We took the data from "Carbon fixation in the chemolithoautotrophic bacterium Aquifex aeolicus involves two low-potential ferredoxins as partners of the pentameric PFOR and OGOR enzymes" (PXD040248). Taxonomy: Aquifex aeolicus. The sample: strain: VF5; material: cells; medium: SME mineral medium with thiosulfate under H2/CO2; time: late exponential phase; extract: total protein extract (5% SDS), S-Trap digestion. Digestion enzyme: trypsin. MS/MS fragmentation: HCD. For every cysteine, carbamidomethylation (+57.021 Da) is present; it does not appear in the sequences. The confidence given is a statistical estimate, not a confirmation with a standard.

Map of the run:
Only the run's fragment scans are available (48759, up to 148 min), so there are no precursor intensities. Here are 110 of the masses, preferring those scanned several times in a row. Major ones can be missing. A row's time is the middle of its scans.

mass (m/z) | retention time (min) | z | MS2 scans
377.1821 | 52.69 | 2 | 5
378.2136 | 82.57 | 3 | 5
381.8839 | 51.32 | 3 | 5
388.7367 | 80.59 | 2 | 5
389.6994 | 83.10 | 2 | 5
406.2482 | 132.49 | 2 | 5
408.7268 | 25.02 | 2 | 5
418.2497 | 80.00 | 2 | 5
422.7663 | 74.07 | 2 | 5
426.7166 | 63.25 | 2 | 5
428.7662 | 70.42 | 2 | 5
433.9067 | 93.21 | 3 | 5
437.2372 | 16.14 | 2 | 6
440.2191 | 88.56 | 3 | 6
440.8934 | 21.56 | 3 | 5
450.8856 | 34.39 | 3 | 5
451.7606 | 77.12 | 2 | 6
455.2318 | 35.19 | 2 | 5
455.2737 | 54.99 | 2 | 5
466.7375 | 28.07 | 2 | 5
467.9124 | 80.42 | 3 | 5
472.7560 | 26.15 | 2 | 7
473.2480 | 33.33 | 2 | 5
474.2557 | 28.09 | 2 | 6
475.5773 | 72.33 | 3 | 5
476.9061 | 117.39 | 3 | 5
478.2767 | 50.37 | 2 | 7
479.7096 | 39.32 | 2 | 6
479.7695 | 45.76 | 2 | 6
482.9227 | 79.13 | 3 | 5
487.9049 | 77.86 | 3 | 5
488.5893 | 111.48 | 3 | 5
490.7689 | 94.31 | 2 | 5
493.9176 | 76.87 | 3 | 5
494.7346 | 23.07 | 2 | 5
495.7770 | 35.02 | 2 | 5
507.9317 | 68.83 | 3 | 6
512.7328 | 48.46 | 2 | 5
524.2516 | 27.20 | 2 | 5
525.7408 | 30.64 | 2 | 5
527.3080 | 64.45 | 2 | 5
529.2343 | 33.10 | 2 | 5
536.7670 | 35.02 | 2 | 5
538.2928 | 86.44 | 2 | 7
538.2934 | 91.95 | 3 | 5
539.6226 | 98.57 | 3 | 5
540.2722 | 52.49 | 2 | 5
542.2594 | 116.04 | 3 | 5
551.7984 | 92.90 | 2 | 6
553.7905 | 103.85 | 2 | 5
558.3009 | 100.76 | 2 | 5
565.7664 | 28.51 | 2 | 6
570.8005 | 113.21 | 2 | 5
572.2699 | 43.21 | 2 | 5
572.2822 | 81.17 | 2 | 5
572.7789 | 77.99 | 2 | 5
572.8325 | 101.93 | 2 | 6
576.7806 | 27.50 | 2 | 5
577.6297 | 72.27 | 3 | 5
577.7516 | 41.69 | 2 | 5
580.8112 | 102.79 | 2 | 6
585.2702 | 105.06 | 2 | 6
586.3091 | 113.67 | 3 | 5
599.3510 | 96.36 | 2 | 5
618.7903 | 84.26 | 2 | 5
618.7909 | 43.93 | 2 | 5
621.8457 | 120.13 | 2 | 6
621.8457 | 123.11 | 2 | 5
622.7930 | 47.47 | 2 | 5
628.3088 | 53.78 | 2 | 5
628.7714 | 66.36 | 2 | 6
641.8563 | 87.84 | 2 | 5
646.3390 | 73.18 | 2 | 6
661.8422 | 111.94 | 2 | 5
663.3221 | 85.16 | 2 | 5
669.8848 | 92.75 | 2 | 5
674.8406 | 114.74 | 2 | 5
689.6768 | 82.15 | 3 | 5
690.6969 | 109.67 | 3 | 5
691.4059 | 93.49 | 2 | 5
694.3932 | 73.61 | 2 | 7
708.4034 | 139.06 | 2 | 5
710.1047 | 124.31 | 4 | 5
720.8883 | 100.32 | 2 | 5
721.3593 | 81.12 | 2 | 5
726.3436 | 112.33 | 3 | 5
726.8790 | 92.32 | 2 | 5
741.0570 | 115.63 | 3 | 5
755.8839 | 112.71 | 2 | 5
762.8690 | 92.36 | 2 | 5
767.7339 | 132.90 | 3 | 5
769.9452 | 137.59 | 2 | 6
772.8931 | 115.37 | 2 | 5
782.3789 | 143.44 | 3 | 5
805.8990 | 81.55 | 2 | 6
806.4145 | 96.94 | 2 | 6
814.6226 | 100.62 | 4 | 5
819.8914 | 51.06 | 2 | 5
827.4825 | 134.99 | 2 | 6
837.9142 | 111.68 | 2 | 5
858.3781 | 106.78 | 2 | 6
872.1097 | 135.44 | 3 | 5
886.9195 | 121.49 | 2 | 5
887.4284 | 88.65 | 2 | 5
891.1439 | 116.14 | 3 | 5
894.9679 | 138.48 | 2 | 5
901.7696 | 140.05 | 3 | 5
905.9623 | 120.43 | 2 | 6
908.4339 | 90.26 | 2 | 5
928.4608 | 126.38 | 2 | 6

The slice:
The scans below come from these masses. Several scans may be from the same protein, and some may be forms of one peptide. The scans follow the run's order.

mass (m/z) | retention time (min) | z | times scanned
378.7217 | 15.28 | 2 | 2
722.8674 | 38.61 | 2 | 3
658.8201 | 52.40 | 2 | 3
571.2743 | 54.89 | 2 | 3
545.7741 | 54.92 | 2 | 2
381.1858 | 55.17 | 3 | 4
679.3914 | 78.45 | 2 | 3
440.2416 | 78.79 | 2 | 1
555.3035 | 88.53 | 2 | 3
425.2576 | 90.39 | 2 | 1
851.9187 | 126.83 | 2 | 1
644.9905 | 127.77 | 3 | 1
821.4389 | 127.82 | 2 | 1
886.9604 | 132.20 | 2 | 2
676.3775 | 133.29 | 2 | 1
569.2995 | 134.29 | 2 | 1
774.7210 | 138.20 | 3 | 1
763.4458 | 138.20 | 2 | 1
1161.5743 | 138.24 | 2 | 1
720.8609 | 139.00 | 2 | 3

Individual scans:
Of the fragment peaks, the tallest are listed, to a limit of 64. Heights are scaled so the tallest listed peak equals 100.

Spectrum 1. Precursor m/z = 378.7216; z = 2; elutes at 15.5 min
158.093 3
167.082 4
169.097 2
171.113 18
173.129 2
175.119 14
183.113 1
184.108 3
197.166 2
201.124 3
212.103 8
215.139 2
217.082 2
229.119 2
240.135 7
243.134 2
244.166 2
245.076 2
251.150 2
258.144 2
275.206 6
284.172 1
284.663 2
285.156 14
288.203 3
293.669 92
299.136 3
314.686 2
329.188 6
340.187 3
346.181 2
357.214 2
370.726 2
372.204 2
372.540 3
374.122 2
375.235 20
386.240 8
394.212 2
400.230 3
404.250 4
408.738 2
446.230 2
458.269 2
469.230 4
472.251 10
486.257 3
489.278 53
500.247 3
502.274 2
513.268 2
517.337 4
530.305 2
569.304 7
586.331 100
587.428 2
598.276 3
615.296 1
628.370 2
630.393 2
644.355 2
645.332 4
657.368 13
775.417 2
Peptide: VAPNSIR, probability 99%
Protein: Nucleoside diphosphate kinase (ndk, O67528)
Identified fragments: 175.119 = y1 | 288.203 = y2 | 375.235 = y3 | 489.278 = y4 | 586.331 = y5 | 293.669 = y5^2 | 657.368 = y6 | 329.188 = y6^2 | 171.113 = b2 | 158.093 = y1-NH3 | 472.251 = y4-NH3 | 569.304 = y5-NH3 | 284.663 = y5-H2O^2 | 285.156 = y5-NH3^2 | 169.097 = int. AP | 173.129 = int. SI-CO | 183.113 = int. SI-H2O | 184.108 = int. PN-CO | 201.124 = int. SI | 212.103 = int. PN | 299.136 = int. PNS
Probably co-isolated: KLDEELEKK (3+, m/z 377.88): 275.206 = y2 | 357.214 = b3 | 404.250 = y3 | 486.257 = b4 | 517.337 = y4 | 615.296 = b5 | 775.417 = y6

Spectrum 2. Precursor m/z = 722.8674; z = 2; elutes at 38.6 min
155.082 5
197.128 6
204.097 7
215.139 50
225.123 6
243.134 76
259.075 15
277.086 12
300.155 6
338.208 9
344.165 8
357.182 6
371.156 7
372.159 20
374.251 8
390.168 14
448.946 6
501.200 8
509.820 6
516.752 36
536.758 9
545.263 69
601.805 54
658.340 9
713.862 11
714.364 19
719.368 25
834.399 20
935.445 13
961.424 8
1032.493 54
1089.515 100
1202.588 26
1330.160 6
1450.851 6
Peptide: EIIGPTDSEEARK, probability 99%
Protein: Nucleoside diphosphate kinase (ndk, O67528)
Identified fragments: 374.251 = y3 | 719.368 = y6 | 834.399 = y7 | 935.445 = y8 | 1032.493 = y9 | 516.752 = y9^2 | 1089.515 = y10 | 545.263 = y10^2 | 1202.588 = y11 | 601.805 = y11^2 | 658.340 = y12^2 | 243.134 = b2 | 225.123 = b2-H2O | 338.208 = b3-H2O | 215.139 = a2 | 713.862 = prec-H2O^2 | 714.364 = prec-NH3^2 | 155.082 = int. GP | 371.156 = int. GPTD

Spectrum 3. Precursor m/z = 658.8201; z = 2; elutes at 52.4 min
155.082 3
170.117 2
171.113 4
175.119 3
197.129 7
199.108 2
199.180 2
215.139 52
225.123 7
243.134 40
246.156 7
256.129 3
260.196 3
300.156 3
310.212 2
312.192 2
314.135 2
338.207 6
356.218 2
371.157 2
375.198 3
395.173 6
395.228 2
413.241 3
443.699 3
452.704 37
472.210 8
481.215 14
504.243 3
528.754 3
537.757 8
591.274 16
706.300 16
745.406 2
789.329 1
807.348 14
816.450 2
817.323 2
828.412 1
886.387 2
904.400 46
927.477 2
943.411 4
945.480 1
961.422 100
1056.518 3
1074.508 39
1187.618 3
Compared with scan 2, the neutral mass is about 128.09 Da lighter. Recurring here: that scan's b2. Shifted by that mass: that scan's y3 to 246.156 (y2 here), y6 to 591.274 (y5 here), y7 to 706.300 (y6 here), y8 to 807.348 (y7 here), y9 to 904.400 (y8 here).
Peptide: EIIGPTDSEEAR, probability 99%
Protein: Nucleoside diphosphate kinase (ndk, O67528)
Identified fragments: 175.119 = y1 | 246.156 = y2 | 375.198 = y3 | 504.243 = y4 | 591.274 = y5 | 706.300 = y6 | 807.348 = y7 | 904.400 = y8 | 452.704 = y8^2 | 961.422 = y9 | 481.215 = y9^2 | 1074.508 = y10 | 537.757 = y10^2 | 243.134 = b2 | 356.218 = b3 | 413.241 = b4 | 395.173 = y7-H2O^2 | 886.387 = y8-H2O | 443.699 = y8-H2O^2 | 943.411 = y9-H2O | 472.210 = y9-H2O^2 | 528.754 = y10-H2O^2 | 225.123 = b2-H2O | 338.207 = b3-H2O | 395.228 = b4-H2O | 215.139 = a2 | 155.082 = int. GP | 171.113 = int. IG | 199.108 = int. PT | 256.129 = int. GPT | 314.135 = int. PTD | 371.157 = int. GPTD

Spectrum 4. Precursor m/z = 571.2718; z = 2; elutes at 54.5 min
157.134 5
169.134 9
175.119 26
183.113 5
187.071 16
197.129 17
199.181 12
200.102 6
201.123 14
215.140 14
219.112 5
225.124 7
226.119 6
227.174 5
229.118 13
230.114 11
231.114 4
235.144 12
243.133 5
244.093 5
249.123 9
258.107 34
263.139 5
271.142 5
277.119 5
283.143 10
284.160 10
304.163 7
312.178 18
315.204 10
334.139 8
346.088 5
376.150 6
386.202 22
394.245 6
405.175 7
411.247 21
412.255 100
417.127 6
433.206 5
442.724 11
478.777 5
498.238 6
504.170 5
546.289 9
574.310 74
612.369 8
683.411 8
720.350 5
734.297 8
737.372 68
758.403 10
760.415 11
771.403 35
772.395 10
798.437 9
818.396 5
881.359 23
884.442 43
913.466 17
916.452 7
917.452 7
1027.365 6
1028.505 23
Peptide: AGEFYYVHR, probability 90%
Protein: Nucleoside diphosphate kinase (ndk, O67528)
Identified fragments: 175.119 = y1 | 312.178 = y2 | 411.247 = y3 | 574.310 = y4 | 737.372 = y5 | 884.442 = y6 | 442.724 = y6^2 | 258.107 = b3 | 405.175 = b4 | 720.350 = y5-NH3 | 498.238 = y7-H2O^2 | 230.114 = a3 | 334.139 = int. GEF

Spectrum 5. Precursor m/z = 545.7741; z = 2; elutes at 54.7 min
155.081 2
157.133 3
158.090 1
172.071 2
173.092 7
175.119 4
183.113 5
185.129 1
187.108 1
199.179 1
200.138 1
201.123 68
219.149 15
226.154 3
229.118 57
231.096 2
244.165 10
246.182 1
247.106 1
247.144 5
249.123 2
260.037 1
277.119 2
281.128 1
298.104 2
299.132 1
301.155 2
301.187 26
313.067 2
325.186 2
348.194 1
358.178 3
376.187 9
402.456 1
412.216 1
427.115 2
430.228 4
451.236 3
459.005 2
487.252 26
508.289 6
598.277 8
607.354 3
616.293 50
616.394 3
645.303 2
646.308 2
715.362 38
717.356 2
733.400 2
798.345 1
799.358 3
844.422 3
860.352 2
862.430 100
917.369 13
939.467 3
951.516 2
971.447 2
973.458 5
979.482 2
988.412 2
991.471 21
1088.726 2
Peptide: VEFVEGEGPK, probability 99%
Protein: Uroporphyrinogen decarboxylase (hemE, O66667)
Identified fragments: 244.165 = y2 | 301.187 = y3 | 430.228 = y4 | 487.252 = y5 | 616.293 = y6 | 715.362 = y7 | 862.430 = y8 | 991.471 = y9 | 229.118 = b2 | 376.187 = b3 | 226.154 = y2-H2O | 412.216 = y4-H2O | 598.277 = y6-H2O | 844.422 = y8-H2O | 973.458 = y9-H2O | 201.123 = a2 | 348.194 = a3 | 155.081 = int. GP | 219.149 = int. FV-CO | 247.144 = int. FV | 249.123 = int. EF-CO | 277.119 = int. EF

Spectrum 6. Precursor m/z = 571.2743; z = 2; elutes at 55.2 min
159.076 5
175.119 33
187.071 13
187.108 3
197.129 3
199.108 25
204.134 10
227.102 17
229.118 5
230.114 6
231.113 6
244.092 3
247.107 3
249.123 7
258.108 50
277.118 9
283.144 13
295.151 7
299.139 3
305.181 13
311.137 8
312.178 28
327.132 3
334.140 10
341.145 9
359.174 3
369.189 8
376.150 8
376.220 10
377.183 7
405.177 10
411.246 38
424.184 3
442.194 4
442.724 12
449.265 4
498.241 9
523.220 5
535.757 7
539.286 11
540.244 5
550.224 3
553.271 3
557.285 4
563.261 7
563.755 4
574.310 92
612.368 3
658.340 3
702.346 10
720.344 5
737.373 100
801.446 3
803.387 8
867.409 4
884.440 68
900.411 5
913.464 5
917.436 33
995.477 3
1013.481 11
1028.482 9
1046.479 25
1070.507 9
The same precursor as scan 4. Shared peaks include scan 4's b4, y1, y2, y3, y4, y5, y6 and y6^2.
Peptide: AGEFYYVHR, probability 99%
Protein: Nucleoside diphosphate kinase (ndk, O67528)
Identified fragments: 175.119 = y1 | 312.178 = y2 | 411.246 = y3 | 574.310 = y4 | 737.373 = y5 | 369.189 = y5^2 | 884.440 = y6 | 442.724 = y6^2 | 1013.481 = y7 | 1070.507 = y8 | 535.757 = y8^2 | 258.108 = b3 | 405.177 = b4 | 295.151 = y2-NH3 | 557.285 = y4-NH3 | 720.344 = y5-NH3 | 867.409 = y6-NH3 | 995.477 = y7-H2O | 498.241 = y7-H2O^2 | 550.224 = b5-H2O | 230.114 = a3 | 377.183 = a4 | 159.076 = int. GE-CO | 187.071 = int. GE | 249.123 = int. EF-CO | 277.118 = int. EF | 283.144 = int. FY-CO | 299.139 = int. YY-CO | 311.137 = int. FY | 327.132 = int. YY | 334.140 = int. GEF | 563.261 = int. YYVH

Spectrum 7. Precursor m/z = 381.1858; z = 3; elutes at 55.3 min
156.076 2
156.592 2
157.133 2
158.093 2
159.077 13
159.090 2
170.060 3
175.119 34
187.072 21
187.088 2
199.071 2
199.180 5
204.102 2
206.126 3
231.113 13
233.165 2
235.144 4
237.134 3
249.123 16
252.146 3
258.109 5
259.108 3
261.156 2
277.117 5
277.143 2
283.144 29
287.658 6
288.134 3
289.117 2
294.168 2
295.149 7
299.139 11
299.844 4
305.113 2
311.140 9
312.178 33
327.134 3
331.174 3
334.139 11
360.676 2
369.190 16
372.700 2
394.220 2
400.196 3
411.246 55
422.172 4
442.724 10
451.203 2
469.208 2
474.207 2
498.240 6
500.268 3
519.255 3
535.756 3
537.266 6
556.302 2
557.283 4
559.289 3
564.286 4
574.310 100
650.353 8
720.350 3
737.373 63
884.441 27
Same neutral mass as scan 6, at another charge and at about the same time. The peaks in common include that scan's y2, y3, y4, y5, y5^2, y6, y6^2 and y8^2.
Peptide: AGEFYYVHR, probability 99%
Protein: Nucleoside diphosphate kinase (ndk, O67528)
Identified fragments: 175.119 = y1 | 312.178 = y2 | 156.592 = y2^2 | 411.246 = y3 | 206.126 = y3^2 | 574.310 = y4 | 287.658 = y4^2 | 737.373 = y5 | 369.190 = y5^2 | 884.441 = y6 | 442.724 = y6^2 | 535.756 = y8^2 | 258.109 = b3 | 158.093 = y1-NH3 | 294.168 = y2-H2O | 295.149 = y2-NH3 | 394.220 = y3-NH3 | 556.302 = y4-H2O | 557.283 = y4-NH3 | 720.350 = y5-NH3 | 360.676 = y5-NH3^2 | 498.240 = y7-H2O^2 | 159.077 = int. GE-CO | 187.072 = int. GE | 237.134 = int. VH | 249.123 = int. EF-CO | 259.108 = int. EF-H2O | 277.117 = int. EF | 283.144 = int. FY-CO | 299.139 = int. YY-CO | 311.140 = int. FY | 327.134 = int. YY | 334.139 = int. GEF | 400.196 = int. YVH

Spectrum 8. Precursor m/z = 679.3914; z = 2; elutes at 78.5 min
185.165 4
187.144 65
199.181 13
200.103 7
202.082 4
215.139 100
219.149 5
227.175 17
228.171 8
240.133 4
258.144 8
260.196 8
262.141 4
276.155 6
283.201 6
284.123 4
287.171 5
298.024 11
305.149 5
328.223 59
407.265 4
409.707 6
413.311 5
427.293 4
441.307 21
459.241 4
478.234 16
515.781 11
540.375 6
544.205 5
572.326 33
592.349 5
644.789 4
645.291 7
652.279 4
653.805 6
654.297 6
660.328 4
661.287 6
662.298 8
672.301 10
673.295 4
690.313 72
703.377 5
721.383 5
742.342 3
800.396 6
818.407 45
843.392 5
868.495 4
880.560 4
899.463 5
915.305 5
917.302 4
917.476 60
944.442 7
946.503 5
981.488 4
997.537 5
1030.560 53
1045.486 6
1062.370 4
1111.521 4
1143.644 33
Peptide: TLIIVKPDAMEK, probability 99%
Protein: Nucleoside diphosphate kinase (ndk, O67528)
Identified fragments: 276.155 = y2 | 478.234 = y4 | 690.313 = y6 | 818.407 = y7 | 409.707 = y7^2 | 917.476 = y8 | 459.241 = y8^2 | 1030.560 = y9 | 515.781 = y9^2 | 1143.644 = y10 | 572.326 = y10^2 | 215.139 = b2 | 328.223 = b3 | 441.307 = b4 | 540.375 = b5 | 258.144 = y2-H2O | 672.301 = y6-H2O | 800.396 = y7-H2O | 899.463 = y8-H2O | 187.144 = a2 | 413.311 = a4 | 199.181 = int. LI-CO | 227.175 = int. LI | 228.171 = int. VK | 284.123 = int. PDA | 544.205 = int. PDAME
Probably co-isolated: SGGLTTTTAEM[Oxidation]FK (2+, m/z 680.32): 202.082 = b3 | 742.342 = y6 | 843.392 = y7 | 944.442 = y8 | 1045.486 = y9

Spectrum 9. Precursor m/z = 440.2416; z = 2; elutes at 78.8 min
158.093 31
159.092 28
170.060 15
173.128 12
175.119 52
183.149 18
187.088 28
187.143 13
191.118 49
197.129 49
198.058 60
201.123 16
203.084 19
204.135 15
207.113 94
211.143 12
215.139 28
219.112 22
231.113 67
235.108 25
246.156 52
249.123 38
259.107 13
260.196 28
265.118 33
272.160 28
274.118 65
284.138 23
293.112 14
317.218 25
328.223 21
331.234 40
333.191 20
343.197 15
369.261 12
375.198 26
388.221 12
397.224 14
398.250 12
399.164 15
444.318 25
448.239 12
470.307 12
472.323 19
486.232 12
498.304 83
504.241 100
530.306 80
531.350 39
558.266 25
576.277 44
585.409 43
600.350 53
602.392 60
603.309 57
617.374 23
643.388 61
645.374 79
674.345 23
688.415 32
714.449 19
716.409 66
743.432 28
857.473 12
Peptide: not identified
Seems to contain ions of: RVIEFAVEEAR (3+, m/z 440.24): 175.119 = y1 | 246.156 = y2 | 369.261 = b3 | 375.198 = y3 | 498.304 = b4 | 504.241 = y4 | 603.309 = y5 | 645.374 = b5 | 674.345 = y6 | 716.409 = b6

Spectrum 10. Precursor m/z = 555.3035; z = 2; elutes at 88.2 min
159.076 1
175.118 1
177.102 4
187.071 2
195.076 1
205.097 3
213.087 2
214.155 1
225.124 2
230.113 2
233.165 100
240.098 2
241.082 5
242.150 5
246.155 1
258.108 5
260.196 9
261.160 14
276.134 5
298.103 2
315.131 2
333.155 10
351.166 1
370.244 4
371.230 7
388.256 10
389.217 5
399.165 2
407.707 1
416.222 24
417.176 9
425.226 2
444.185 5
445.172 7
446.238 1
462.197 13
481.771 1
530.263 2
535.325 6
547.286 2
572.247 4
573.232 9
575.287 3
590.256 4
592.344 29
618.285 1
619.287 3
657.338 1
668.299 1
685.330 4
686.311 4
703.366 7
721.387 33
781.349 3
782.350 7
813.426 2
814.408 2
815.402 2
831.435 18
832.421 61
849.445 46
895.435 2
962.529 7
Peptide: FIQEGFQIK, probability 99%
Protein: Nucleoside diphosphate kinase (ndk, O67528)
Identified fragments: 260.196 = y2 | 388.256 = y3 | 535.325 = y4 | 592.344 = y5 | 721.387 = y6 | 849.445 = y7 | 425.226 = y7^2 | 962.529 = y8 | 481.771 = y8^2 | 261.160 = b2 | 389.217 = b3 | 575.287 = b5 | 370.244 = y3-H2O | 371.230 = y3-NH3 | 831.435 = y7-H2O | 832.421 = y7-NH3 | 416.222 = y7-H2O^2 | 233.165 = a2 | 547.286 = a5 | 159.076 = int. EG-CO | 177.102 = int. GF-CO | 187.071 = int. EG | 205.097 = int. GF | 214.155 = int. IQ-CO | 230.113 = int. QE-CO | 240.098 = int. QE-H2O | 242.150 = int. IQ | 258.108 = int. QE | 276.134 = int. FQ | 315.131 = int. QEG | 333.155 = int. GFQ | 446.238 = int. GFQI | 462.197 = int. QEGF

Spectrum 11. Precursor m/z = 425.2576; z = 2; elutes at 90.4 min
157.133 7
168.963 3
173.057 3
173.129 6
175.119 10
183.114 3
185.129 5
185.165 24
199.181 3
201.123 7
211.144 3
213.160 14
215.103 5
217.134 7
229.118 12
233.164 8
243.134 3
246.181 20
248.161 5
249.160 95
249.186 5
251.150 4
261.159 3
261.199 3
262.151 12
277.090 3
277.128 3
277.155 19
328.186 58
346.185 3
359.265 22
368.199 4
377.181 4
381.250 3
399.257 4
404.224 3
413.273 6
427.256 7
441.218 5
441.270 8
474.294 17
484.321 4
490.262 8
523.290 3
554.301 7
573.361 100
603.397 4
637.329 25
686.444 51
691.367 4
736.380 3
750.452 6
Peptide: YLVDLVK, probability 99%
Protein: Uroporphyrinogen decarboxylase (hemE, O66667)
Identified fragments: 246.181 = y2 | 359.265 = y3 | 474.294 = y4 | 573.361 = y5 | 686.444 = y6 | 277.155 = b2 | 249.160 = a2 | 185.165 = int. LV-CO | 201.123 = int. DL-CO | 213.160 = int. LV | 215.103 = int. VD | 229.118 = int. DL | 328.186 = int. LVD | 427.256 = int. VDLV | 441.270 = int. LVDL

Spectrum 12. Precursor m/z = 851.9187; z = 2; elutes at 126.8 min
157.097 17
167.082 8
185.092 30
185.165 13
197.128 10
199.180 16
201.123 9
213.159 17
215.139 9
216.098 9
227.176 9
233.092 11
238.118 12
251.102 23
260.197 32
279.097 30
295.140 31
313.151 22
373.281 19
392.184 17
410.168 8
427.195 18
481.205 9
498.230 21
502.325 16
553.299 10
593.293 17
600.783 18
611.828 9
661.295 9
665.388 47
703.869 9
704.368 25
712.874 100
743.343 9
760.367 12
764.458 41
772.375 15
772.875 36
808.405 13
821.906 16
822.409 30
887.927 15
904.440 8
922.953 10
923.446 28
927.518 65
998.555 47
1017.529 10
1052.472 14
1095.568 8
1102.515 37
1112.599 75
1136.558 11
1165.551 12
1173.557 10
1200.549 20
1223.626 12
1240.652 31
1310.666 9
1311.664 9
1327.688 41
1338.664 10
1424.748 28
Peptide: YDPSQNAYVYEIIK, probability 99%
Protein: Uroporphyrinogen decarboxylase (hemE, O66667)
Identified fragments: 260.197 = y2 | 373.281 = y3 | 502.325 = y4 | 665.388 = y5 | 764.458 = y6 | 927.518 = y7 | 998.555 = y8 | 1112.599 = y9 | 1240.652 = y10 | 1327.688 = y11 | 1424.748 = y12 | 712.874 = y12^2 | 279.097 = b2 | 1095.568 = y9-NH3 | 1223.626 = y10-NH3 | 611.828 = y10-H2O^2 | 1310.666 = y11-NH3 | 703.869 = y12-H2O^2 | 704.368 = y12-NH3^2 | 251.102 = a2 | 157.097 = int. PS-CO | 167.082 = int. PS-H2O | 185.092 = int. PS | 199.180 = int. II-CO | 216.098 = int. SQ | 227.176 = int. II | 295.140 = int. PSQ-H2O | 313.151 = int. PSQ | 392.184 = int. VYE | 427.195 = int. PSQN | 498.230 = int. PSQNA | 661.295 = int. PSQNAY | 1311.664 = y11-NH3 13C

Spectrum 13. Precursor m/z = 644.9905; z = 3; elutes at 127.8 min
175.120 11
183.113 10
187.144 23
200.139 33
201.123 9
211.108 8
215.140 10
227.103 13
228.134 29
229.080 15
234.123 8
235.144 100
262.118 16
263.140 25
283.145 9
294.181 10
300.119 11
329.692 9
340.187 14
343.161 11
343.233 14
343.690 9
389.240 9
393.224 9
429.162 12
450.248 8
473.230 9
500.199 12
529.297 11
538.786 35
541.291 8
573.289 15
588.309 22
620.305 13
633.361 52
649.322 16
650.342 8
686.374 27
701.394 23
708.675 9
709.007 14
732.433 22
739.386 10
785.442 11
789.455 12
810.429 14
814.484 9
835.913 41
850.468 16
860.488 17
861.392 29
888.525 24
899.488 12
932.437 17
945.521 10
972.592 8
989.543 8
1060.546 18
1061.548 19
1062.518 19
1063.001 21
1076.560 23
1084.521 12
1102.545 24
Peptide: YVFNLGHGLAPDMELEK, probability 90%
Protein: Uroporphyrinogen decarboxylase (hemE, O66667)
Identified fragments: 389.240 = y3 | 649.322 = y5 | 932.437 = y8 | 1102.545 = y10 | 620.305 = y11^2 | 835.913 = y15^2 | 263.140 = b2 | 235.144 = a2
Probably co-isolated: NLDMILGLENR (2+, m/z 644.34): 175.120 = y1 | 228.134 = b2 | 343.161 = b3 | 588.309 = y5 | 701.394 = y6 | 945.521 = y8 | 1060.546 = y9

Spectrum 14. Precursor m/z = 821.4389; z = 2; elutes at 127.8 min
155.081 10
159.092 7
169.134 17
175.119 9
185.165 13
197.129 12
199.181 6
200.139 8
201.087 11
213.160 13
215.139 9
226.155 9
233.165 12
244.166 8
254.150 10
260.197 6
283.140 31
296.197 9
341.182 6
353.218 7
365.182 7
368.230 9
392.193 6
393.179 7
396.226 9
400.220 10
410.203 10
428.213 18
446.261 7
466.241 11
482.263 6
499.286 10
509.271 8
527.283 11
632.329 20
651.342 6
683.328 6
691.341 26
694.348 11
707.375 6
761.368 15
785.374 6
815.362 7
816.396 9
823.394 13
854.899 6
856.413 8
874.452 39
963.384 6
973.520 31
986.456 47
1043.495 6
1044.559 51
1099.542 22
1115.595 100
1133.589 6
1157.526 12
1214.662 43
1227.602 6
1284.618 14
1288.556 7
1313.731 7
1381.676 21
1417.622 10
Peptide: SSGPVVAAVLEGEDAIK, probability 99%
Protein: Nucleoside diphosphate kinase (ndk, O67528)
Identified fragments: 260.197 = y2 | 446.261 = y4 | 632.329 = y6 | 761.368 = y7 | 874.452 = y8 | 973.520 = y9 | 1044.559 = y10 | 1115.595 = y11 | 1214.662 = y12 | 1313.731 = y13 | 428.213 = b5 | 527.283 = b6 | 410.203 = b5-H2O | 509.271 = b6-H2O | 651.342 = b8-H2O | 400.220 = a5 | 499.286 = a6 | 155.081 = int. GP | 169.134 = int. PV-CO | 185.165 = int. VL-CO | 197.129 = int. PV | 213.160 = int. VL | 254.150 = int. GPV | 296.197 = int. PVV | 341.182 = int. SGPV | 353.218 = int. GPVV

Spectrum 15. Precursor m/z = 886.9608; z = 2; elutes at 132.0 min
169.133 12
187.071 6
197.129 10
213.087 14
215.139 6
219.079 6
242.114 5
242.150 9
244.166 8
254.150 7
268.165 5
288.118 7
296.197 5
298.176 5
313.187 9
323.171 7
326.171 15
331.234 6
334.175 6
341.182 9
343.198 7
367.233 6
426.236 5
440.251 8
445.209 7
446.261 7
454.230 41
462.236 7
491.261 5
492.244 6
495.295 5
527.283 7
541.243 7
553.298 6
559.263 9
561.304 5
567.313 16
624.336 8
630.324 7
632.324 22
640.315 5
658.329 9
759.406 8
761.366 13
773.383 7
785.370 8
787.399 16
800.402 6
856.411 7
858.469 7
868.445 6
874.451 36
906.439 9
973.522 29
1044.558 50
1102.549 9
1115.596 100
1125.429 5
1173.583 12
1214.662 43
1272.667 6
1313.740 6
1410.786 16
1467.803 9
Compared with scan 14, this peptide measures about 131.04 Da heavier. The peaks in common include scan 14's y6, y7, y8, y9, y10, y11, y12 and y13. Shifted by that mass: that scan's b6 to 658.329 (b7 here).
Peptide: MSSGPVVAAVLEGEDAIK, probability 99%
Protein: Nucleoside diphosphate kinase (ndk, O67528)
Identified fragments: 331.234 = y3 | 446.261 = y4 | 632.324 = y6 | 761.366 = y7 | 874.451 = y8 | 973.522 = y9 | 1044.558 = y10 | 1115.596 = y11 | 1214.662 = y12 | 1313.740 = y13 | 1410.786 = y14 | 1467.803 = y15 | 219.079 = b2 | 658.329 = b7 | 800.402 = b9 | 541.243 = b6-H2O | 640.315 = b7-H2O | 630.324 = a7 | 169.133 = int. PV-CO | 187.071 = int. EG | 197.129 = int. PV | 242.114 = int. SGP | 242.150 = int. VAA | 254.150 = int. GPV | 296.197 = int. PVV | 341.182 = int. SGPV | 367.233 = int. PVVA

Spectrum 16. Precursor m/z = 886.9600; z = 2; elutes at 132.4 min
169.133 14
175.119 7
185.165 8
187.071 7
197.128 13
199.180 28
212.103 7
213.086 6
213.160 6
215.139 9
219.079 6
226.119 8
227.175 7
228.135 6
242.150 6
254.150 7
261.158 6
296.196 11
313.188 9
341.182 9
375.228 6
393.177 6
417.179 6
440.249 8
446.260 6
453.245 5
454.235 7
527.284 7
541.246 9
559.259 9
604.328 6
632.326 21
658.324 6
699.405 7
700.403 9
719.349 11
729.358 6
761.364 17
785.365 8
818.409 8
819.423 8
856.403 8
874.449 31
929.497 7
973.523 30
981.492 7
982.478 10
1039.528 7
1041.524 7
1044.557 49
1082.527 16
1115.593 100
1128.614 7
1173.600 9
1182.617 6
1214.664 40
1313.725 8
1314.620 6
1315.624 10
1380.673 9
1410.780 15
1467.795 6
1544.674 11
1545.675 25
The same precursor as scan 15 and at about the same time. The peaks in common include that scan's y8, y9, y10, y11, y12, y13, y14 and y15.
Peptide: MSSGPVVAAVLEGEDAIK, probability 99%
Protein: Nucleoside diphosphate kinase (ndk, O67528)
Identified fragments: 446.260 = y4 | 632.326 = y6 | 761.364 = y7 | 874.449 = y8 | 973.523 = y9 | 1044.557 = y10 | 1115.593 = y11 | 1214.664 = y12 | 1313.725 = y13 | 1410.780 = y14 | 1467.795 = y15 | 219.079 = b2 | 559.259 = b6 | 658.324 = b7 | 729.358 = b8 | 541.246 = b6-H2O | 169.133 = int. PV-CO | 185.165 = int. VL-CO | 187.071 = int. EG | 197.128 = int. PV | 213.160 = int. VL | 242.150 = int. VAA | 254.150 = int. GPV | 296.196 = int. PVV | 341.182 = int. SGPV

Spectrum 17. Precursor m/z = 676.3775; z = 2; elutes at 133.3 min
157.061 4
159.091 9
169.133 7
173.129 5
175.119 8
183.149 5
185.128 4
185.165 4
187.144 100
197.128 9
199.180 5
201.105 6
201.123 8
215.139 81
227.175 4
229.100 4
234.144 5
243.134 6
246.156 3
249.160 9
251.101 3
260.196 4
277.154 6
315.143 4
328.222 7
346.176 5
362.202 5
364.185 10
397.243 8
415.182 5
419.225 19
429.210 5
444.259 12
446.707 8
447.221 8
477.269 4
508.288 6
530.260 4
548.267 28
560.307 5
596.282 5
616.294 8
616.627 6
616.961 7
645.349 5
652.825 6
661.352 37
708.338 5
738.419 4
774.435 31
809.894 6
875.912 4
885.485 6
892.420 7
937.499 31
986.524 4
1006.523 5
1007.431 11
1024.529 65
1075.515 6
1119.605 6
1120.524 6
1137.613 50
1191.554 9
Peptide: TLLSYLIEGGASK, probability 99%
Protein: Uroporphyrinogen decarboxylase (hemE, O66667)
Identified fragments: 234.144 = y2 | 362.202 = y4 | 419.225 = y5 | 548.267 = y6 | 661.352 = y7 | 774.435 = y8 | 937.499 = y9 | 1024.529 = y10 | 1137.613 = y11 | 215.139 = b2 | 328.222 = b3 | 530.260 = y6-H2O | 1006.523 = y10-H2O | 1119.605 = y11-H2O | 197.128 = b2-H2O | 397.243 = b4-H2O | 560.307 = b5-H2O | 187.144 = a2 | 173.129 = int. LS-CO | 199.180 = int. LL-CO | 201.123 = int. LS | 227.175 = int. LL | 243.134 = int. IE | 249.160 = int. YL-CO | 251.101 = int. SY | 277.154 = int. YL | 346.176 = int. LSY-H2O | 364.185 = int. LSY | 477.269 = int. LLSY

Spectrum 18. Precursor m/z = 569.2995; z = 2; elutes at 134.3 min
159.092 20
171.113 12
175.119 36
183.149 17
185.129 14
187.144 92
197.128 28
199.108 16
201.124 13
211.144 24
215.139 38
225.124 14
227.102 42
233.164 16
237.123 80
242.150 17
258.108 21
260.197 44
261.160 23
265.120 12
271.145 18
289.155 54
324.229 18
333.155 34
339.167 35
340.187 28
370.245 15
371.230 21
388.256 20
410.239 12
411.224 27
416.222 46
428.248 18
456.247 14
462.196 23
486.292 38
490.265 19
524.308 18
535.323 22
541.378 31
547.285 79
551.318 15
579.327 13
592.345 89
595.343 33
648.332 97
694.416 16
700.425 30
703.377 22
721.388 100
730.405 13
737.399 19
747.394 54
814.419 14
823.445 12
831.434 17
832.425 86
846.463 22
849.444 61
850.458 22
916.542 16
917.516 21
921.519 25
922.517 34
Compared with scan 10, the neutral mass is about 27.99 Da heavier. The peaks in common include that scan's y2, y3, y4, y5, y6 and y7. Moved by the same mass: scan 10's b2 to 289.155.
Peptide: [Formyl]-FIQEGFQIK, probability 80%
Protein: Nucleoside diphosphate kinase (ndk, O67528), if the peptide is right
Identified fragments: 260.197 = y2 | 388.256 = y3 | 535.323 = y4 | 592.345 = y5 | 721.388 = y6 | 849.444 = y7 | 289.155 = b2 | 370.245 = y3-H2O | 371.230 = y3-NH3 | 703.377 = y6-H2O | 831.434 = y7-H2O | 832.425 = y7-NH3 | 416.222 = y7-H2O^2 | 271.145 = b2-H2O | 261.160 = a2 | 333.155 = int. GFQ | 462.196 = int. QEGF

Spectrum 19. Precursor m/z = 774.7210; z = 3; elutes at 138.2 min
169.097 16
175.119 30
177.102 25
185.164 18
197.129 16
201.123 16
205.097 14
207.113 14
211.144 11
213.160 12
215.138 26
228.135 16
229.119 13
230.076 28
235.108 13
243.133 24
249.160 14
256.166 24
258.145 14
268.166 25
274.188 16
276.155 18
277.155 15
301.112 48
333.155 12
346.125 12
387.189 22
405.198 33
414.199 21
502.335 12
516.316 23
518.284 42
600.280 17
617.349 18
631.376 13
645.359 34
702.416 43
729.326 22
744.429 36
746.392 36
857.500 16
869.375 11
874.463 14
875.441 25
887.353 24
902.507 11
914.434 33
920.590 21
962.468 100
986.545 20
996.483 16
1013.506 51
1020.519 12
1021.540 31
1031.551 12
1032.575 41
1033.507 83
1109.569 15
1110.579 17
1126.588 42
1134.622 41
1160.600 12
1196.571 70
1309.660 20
Peptide: GFQGNLEPAVLYASEEVIEEK, probability 99%
Protein: Uroporphyrinogen decarboxylase (hemE, O66667)
Identified fragments: 276.155 = y2 | 405.198 = y3 | 518.284 = y4 | 617.349 = y5 | 746.392 = y6 | 875.441 = y7 | 962.468 = y8 | 1033.507 = y9 | 1196.571 = y10 | 1309.660 = y11 | 205.097 = b2 | 333.155 = b3 | 914.434 = b9 | 1013.506 = b10 | 1126.588 = b11 | 258.145 = y2-H2O | 387.189 = y3-H2O | 600.280 = b6-NH3 | 729.326 = b7-NH3 | 996.483 = b10-NH3 | 1109.569 = b11-NH3 | 177.102 = a2 | 169.097 = int. PA | 185.164 = int. VL-CO | 201.123 = int. EV-CO | 207.113 = int. YA-CO | 213.160 = int. VL | 215.138 = int. LE-CO | 228.135 = int. NL | 229.119 = int. EV | 235.108 = int. YA | 243.133 = int. LE | 249.160 = int. LY-CO | 268.166 = int. PAV | 277.155 = int. LY | 346.125 = int. SEE | 414.199 = int. GNLE | 1110.579 = b11-NH3 13C

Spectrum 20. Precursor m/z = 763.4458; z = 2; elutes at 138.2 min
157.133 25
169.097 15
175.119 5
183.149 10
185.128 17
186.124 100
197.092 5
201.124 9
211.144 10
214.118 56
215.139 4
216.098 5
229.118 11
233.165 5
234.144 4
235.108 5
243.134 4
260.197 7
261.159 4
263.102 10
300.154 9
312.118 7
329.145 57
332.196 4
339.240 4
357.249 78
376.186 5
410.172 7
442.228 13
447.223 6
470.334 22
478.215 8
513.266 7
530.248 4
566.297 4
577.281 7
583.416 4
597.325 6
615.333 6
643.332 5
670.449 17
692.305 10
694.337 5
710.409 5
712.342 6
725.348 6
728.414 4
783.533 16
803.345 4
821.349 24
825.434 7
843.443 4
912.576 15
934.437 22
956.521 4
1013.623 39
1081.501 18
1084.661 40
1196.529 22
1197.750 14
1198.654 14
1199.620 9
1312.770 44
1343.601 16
Peptide: NVDLATEISLLPLK, probability 99%
Protein: Uroporphyrinogen decarboxylase (hemE, O66667)
Identified fragments: 260.197 = y2 | 357.249 = y3 | 470.334 = y4 | 583.416 = y5 | 670.449 = y6 | 783.533 = y7 | 912.576 = y8 | 1013.623 = y9 | 1084.661 = y10 | 1197.750 = y11 | 1312.770 = y12 | 214.118 = b2 | 329.145 = b3 | 442.228 = b4 | 513.266 = b5 | 339.240 = y3-H2O | 197.092 = b2-NH3 | 312.118 = b3-NH3 | 725.348 = b7-H2O | 186.124 = a2 | 157.133 = int. LA-CO | 183.149 = int. LP-CO | 185.128 = int. LA | 201.124 = int. IS | 211.144 = int. LP | 215.139 = int. EI-CO | 229.118 = int. DL | 243.134 = int. EI | 300.154 = int. DLA

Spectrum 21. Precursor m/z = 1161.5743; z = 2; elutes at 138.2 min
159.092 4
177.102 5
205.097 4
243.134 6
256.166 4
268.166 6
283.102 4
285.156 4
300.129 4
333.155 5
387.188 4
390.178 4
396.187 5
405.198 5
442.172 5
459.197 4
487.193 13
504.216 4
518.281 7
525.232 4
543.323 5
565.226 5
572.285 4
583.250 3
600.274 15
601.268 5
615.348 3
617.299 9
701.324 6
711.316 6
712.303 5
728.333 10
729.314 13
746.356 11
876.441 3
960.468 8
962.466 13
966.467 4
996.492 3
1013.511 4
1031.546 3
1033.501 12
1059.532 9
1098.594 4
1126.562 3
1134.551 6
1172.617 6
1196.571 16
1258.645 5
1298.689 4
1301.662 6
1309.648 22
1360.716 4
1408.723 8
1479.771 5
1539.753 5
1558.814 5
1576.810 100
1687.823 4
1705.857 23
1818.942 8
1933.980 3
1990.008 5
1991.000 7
The same neutral mass as scan 19, in a different charge state and at about the same time. Shared peaks include scan 19's b3, b10, y3, y4, y8, y9, y10 and y11.
Peptide: GFQGNLEPAVLYASEEVIEEK, probability 99%
Protein: Uroporphyrinogen decarboxylase (hemE, O66667)
Identified fragments: 405.198 = y3 | 518.281 = y4 | 962.466 = y8 | 1033.501 = y9 | 1196.571 = y10 | 1309.648 = y11 | 1408.723 = y12 | 1479.771 = y13 | 1576.810 = y14 | 1705.857 = y15 | 1818.942 = y16 | 1990.008 = y18 | 1059.532 = y19^2 | 205.097 = b2 | 333.155 = b3 | 390.178 = b4 | 504.216 = b5 | 617.299 = b6 | 746.356 = b7 | 1013.511 = b10 | 387.188 = y3-H2O | 1558.814 = y14-H2O | 487.193 = b5-NH3 | 600.274 = b6-NH3 | 728.333 = b7-H2O | 729.314 = b7-NH3 | 996.492 = b10-NH3 | 1687.823 = b16-H2O | 177.102 = a2 | 243.134 = int. LE | 268.166 = int. PAV | 285.156 = int. GNL | 300.129 = int. QGN | 615.348 = int. PAVLYA | 1991.000 = y18 13C

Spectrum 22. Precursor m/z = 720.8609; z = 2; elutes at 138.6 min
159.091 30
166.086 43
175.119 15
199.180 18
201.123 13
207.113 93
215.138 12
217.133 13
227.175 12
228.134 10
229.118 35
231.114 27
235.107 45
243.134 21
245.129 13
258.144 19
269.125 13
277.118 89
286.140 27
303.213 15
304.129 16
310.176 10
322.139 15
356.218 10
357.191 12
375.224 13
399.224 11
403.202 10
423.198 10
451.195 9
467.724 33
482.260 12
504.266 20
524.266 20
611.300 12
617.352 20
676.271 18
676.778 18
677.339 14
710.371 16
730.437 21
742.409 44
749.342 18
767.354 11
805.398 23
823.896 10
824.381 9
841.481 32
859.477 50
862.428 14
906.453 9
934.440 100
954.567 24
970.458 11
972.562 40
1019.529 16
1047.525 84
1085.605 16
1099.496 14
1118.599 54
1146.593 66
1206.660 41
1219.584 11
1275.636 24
Peptide: ERPFFQELVEF, probability 99%
Protein: Nucleoside diphosphate kinase (ndk, O67528)
Identified fragments: 166.086 = y1 | 677.339 = b5 | 805.398 = b6 | 403.202 = b6^2 | 934.440 = b7 | 467.724 = b7^2 | 1047.525 = b8 | 524.266 = b8^2 | 1146.593 = b9 | 1275.636 = b10 | 277.118 = y2-H2O | 269.125 = b2-NH3 | 1019.529 = a8 | 1118.599 = a9

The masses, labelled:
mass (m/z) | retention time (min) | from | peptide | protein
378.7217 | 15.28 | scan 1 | VAPNSIR | ndk
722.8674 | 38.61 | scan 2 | EIIGPTDSEEARK | ndk
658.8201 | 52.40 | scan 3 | EIIGPTDSEEAR | ndk
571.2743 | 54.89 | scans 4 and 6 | AGEFYYVHR | ndk
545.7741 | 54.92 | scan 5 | VEFVEGEGPK | hemE
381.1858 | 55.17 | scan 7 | AGEFYYVHR | ndk
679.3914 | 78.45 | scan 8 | TLIIVKPDAMEK | ndk
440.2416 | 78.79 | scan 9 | unassigned | -
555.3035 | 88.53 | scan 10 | FIQEGFQIK | ndk
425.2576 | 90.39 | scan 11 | YLVDLVK | hemE
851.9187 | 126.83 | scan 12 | YDPSQNAYVYEIIK | hemE
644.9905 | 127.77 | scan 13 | YVFNLGHGLAPDMELEK | hemE
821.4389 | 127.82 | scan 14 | SSGPVVAAVLEGEDAIK | ndk
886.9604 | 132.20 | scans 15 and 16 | MSSGPVVAAVLEGEDAIK | ndk
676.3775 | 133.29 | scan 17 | TLLSYLIEGGASK | hemE
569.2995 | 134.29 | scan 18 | [Formyl]-FIQEGFQIK (uncertain) | ndk, if the peptide is right
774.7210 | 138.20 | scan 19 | GFQGNLEPAVLYASEEVIEEK | hemE
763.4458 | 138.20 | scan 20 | NVDLATEISLLPLK | hemE
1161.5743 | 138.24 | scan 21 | GFQGNLEPAVLYASEEVIEEK | hemE
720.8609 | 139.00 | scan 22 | ERPFFQELVEF | ndk

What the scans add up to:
- Scans 1, 2, 3, 4, 6, 7, 8, 10, 14, 15, 16 and 22: 9 peptides of Nucleoside diphosphate kinase (ndk, O67528). These scans cover residues 6-17, 27-35, 47-84 and 88-107 of its 142 residues. Scan 18 may belong here too.
- Scans 5, 11, 12, 13, 17, 19, 20 and 21: 7 peptides of Uroporphyrinogen decarboxylase (hemE, O66667). These scans cover residues 50-63, 87-96, 109-122, 142-154, 274-294, 308-324 and 327-333 of its 338 residues.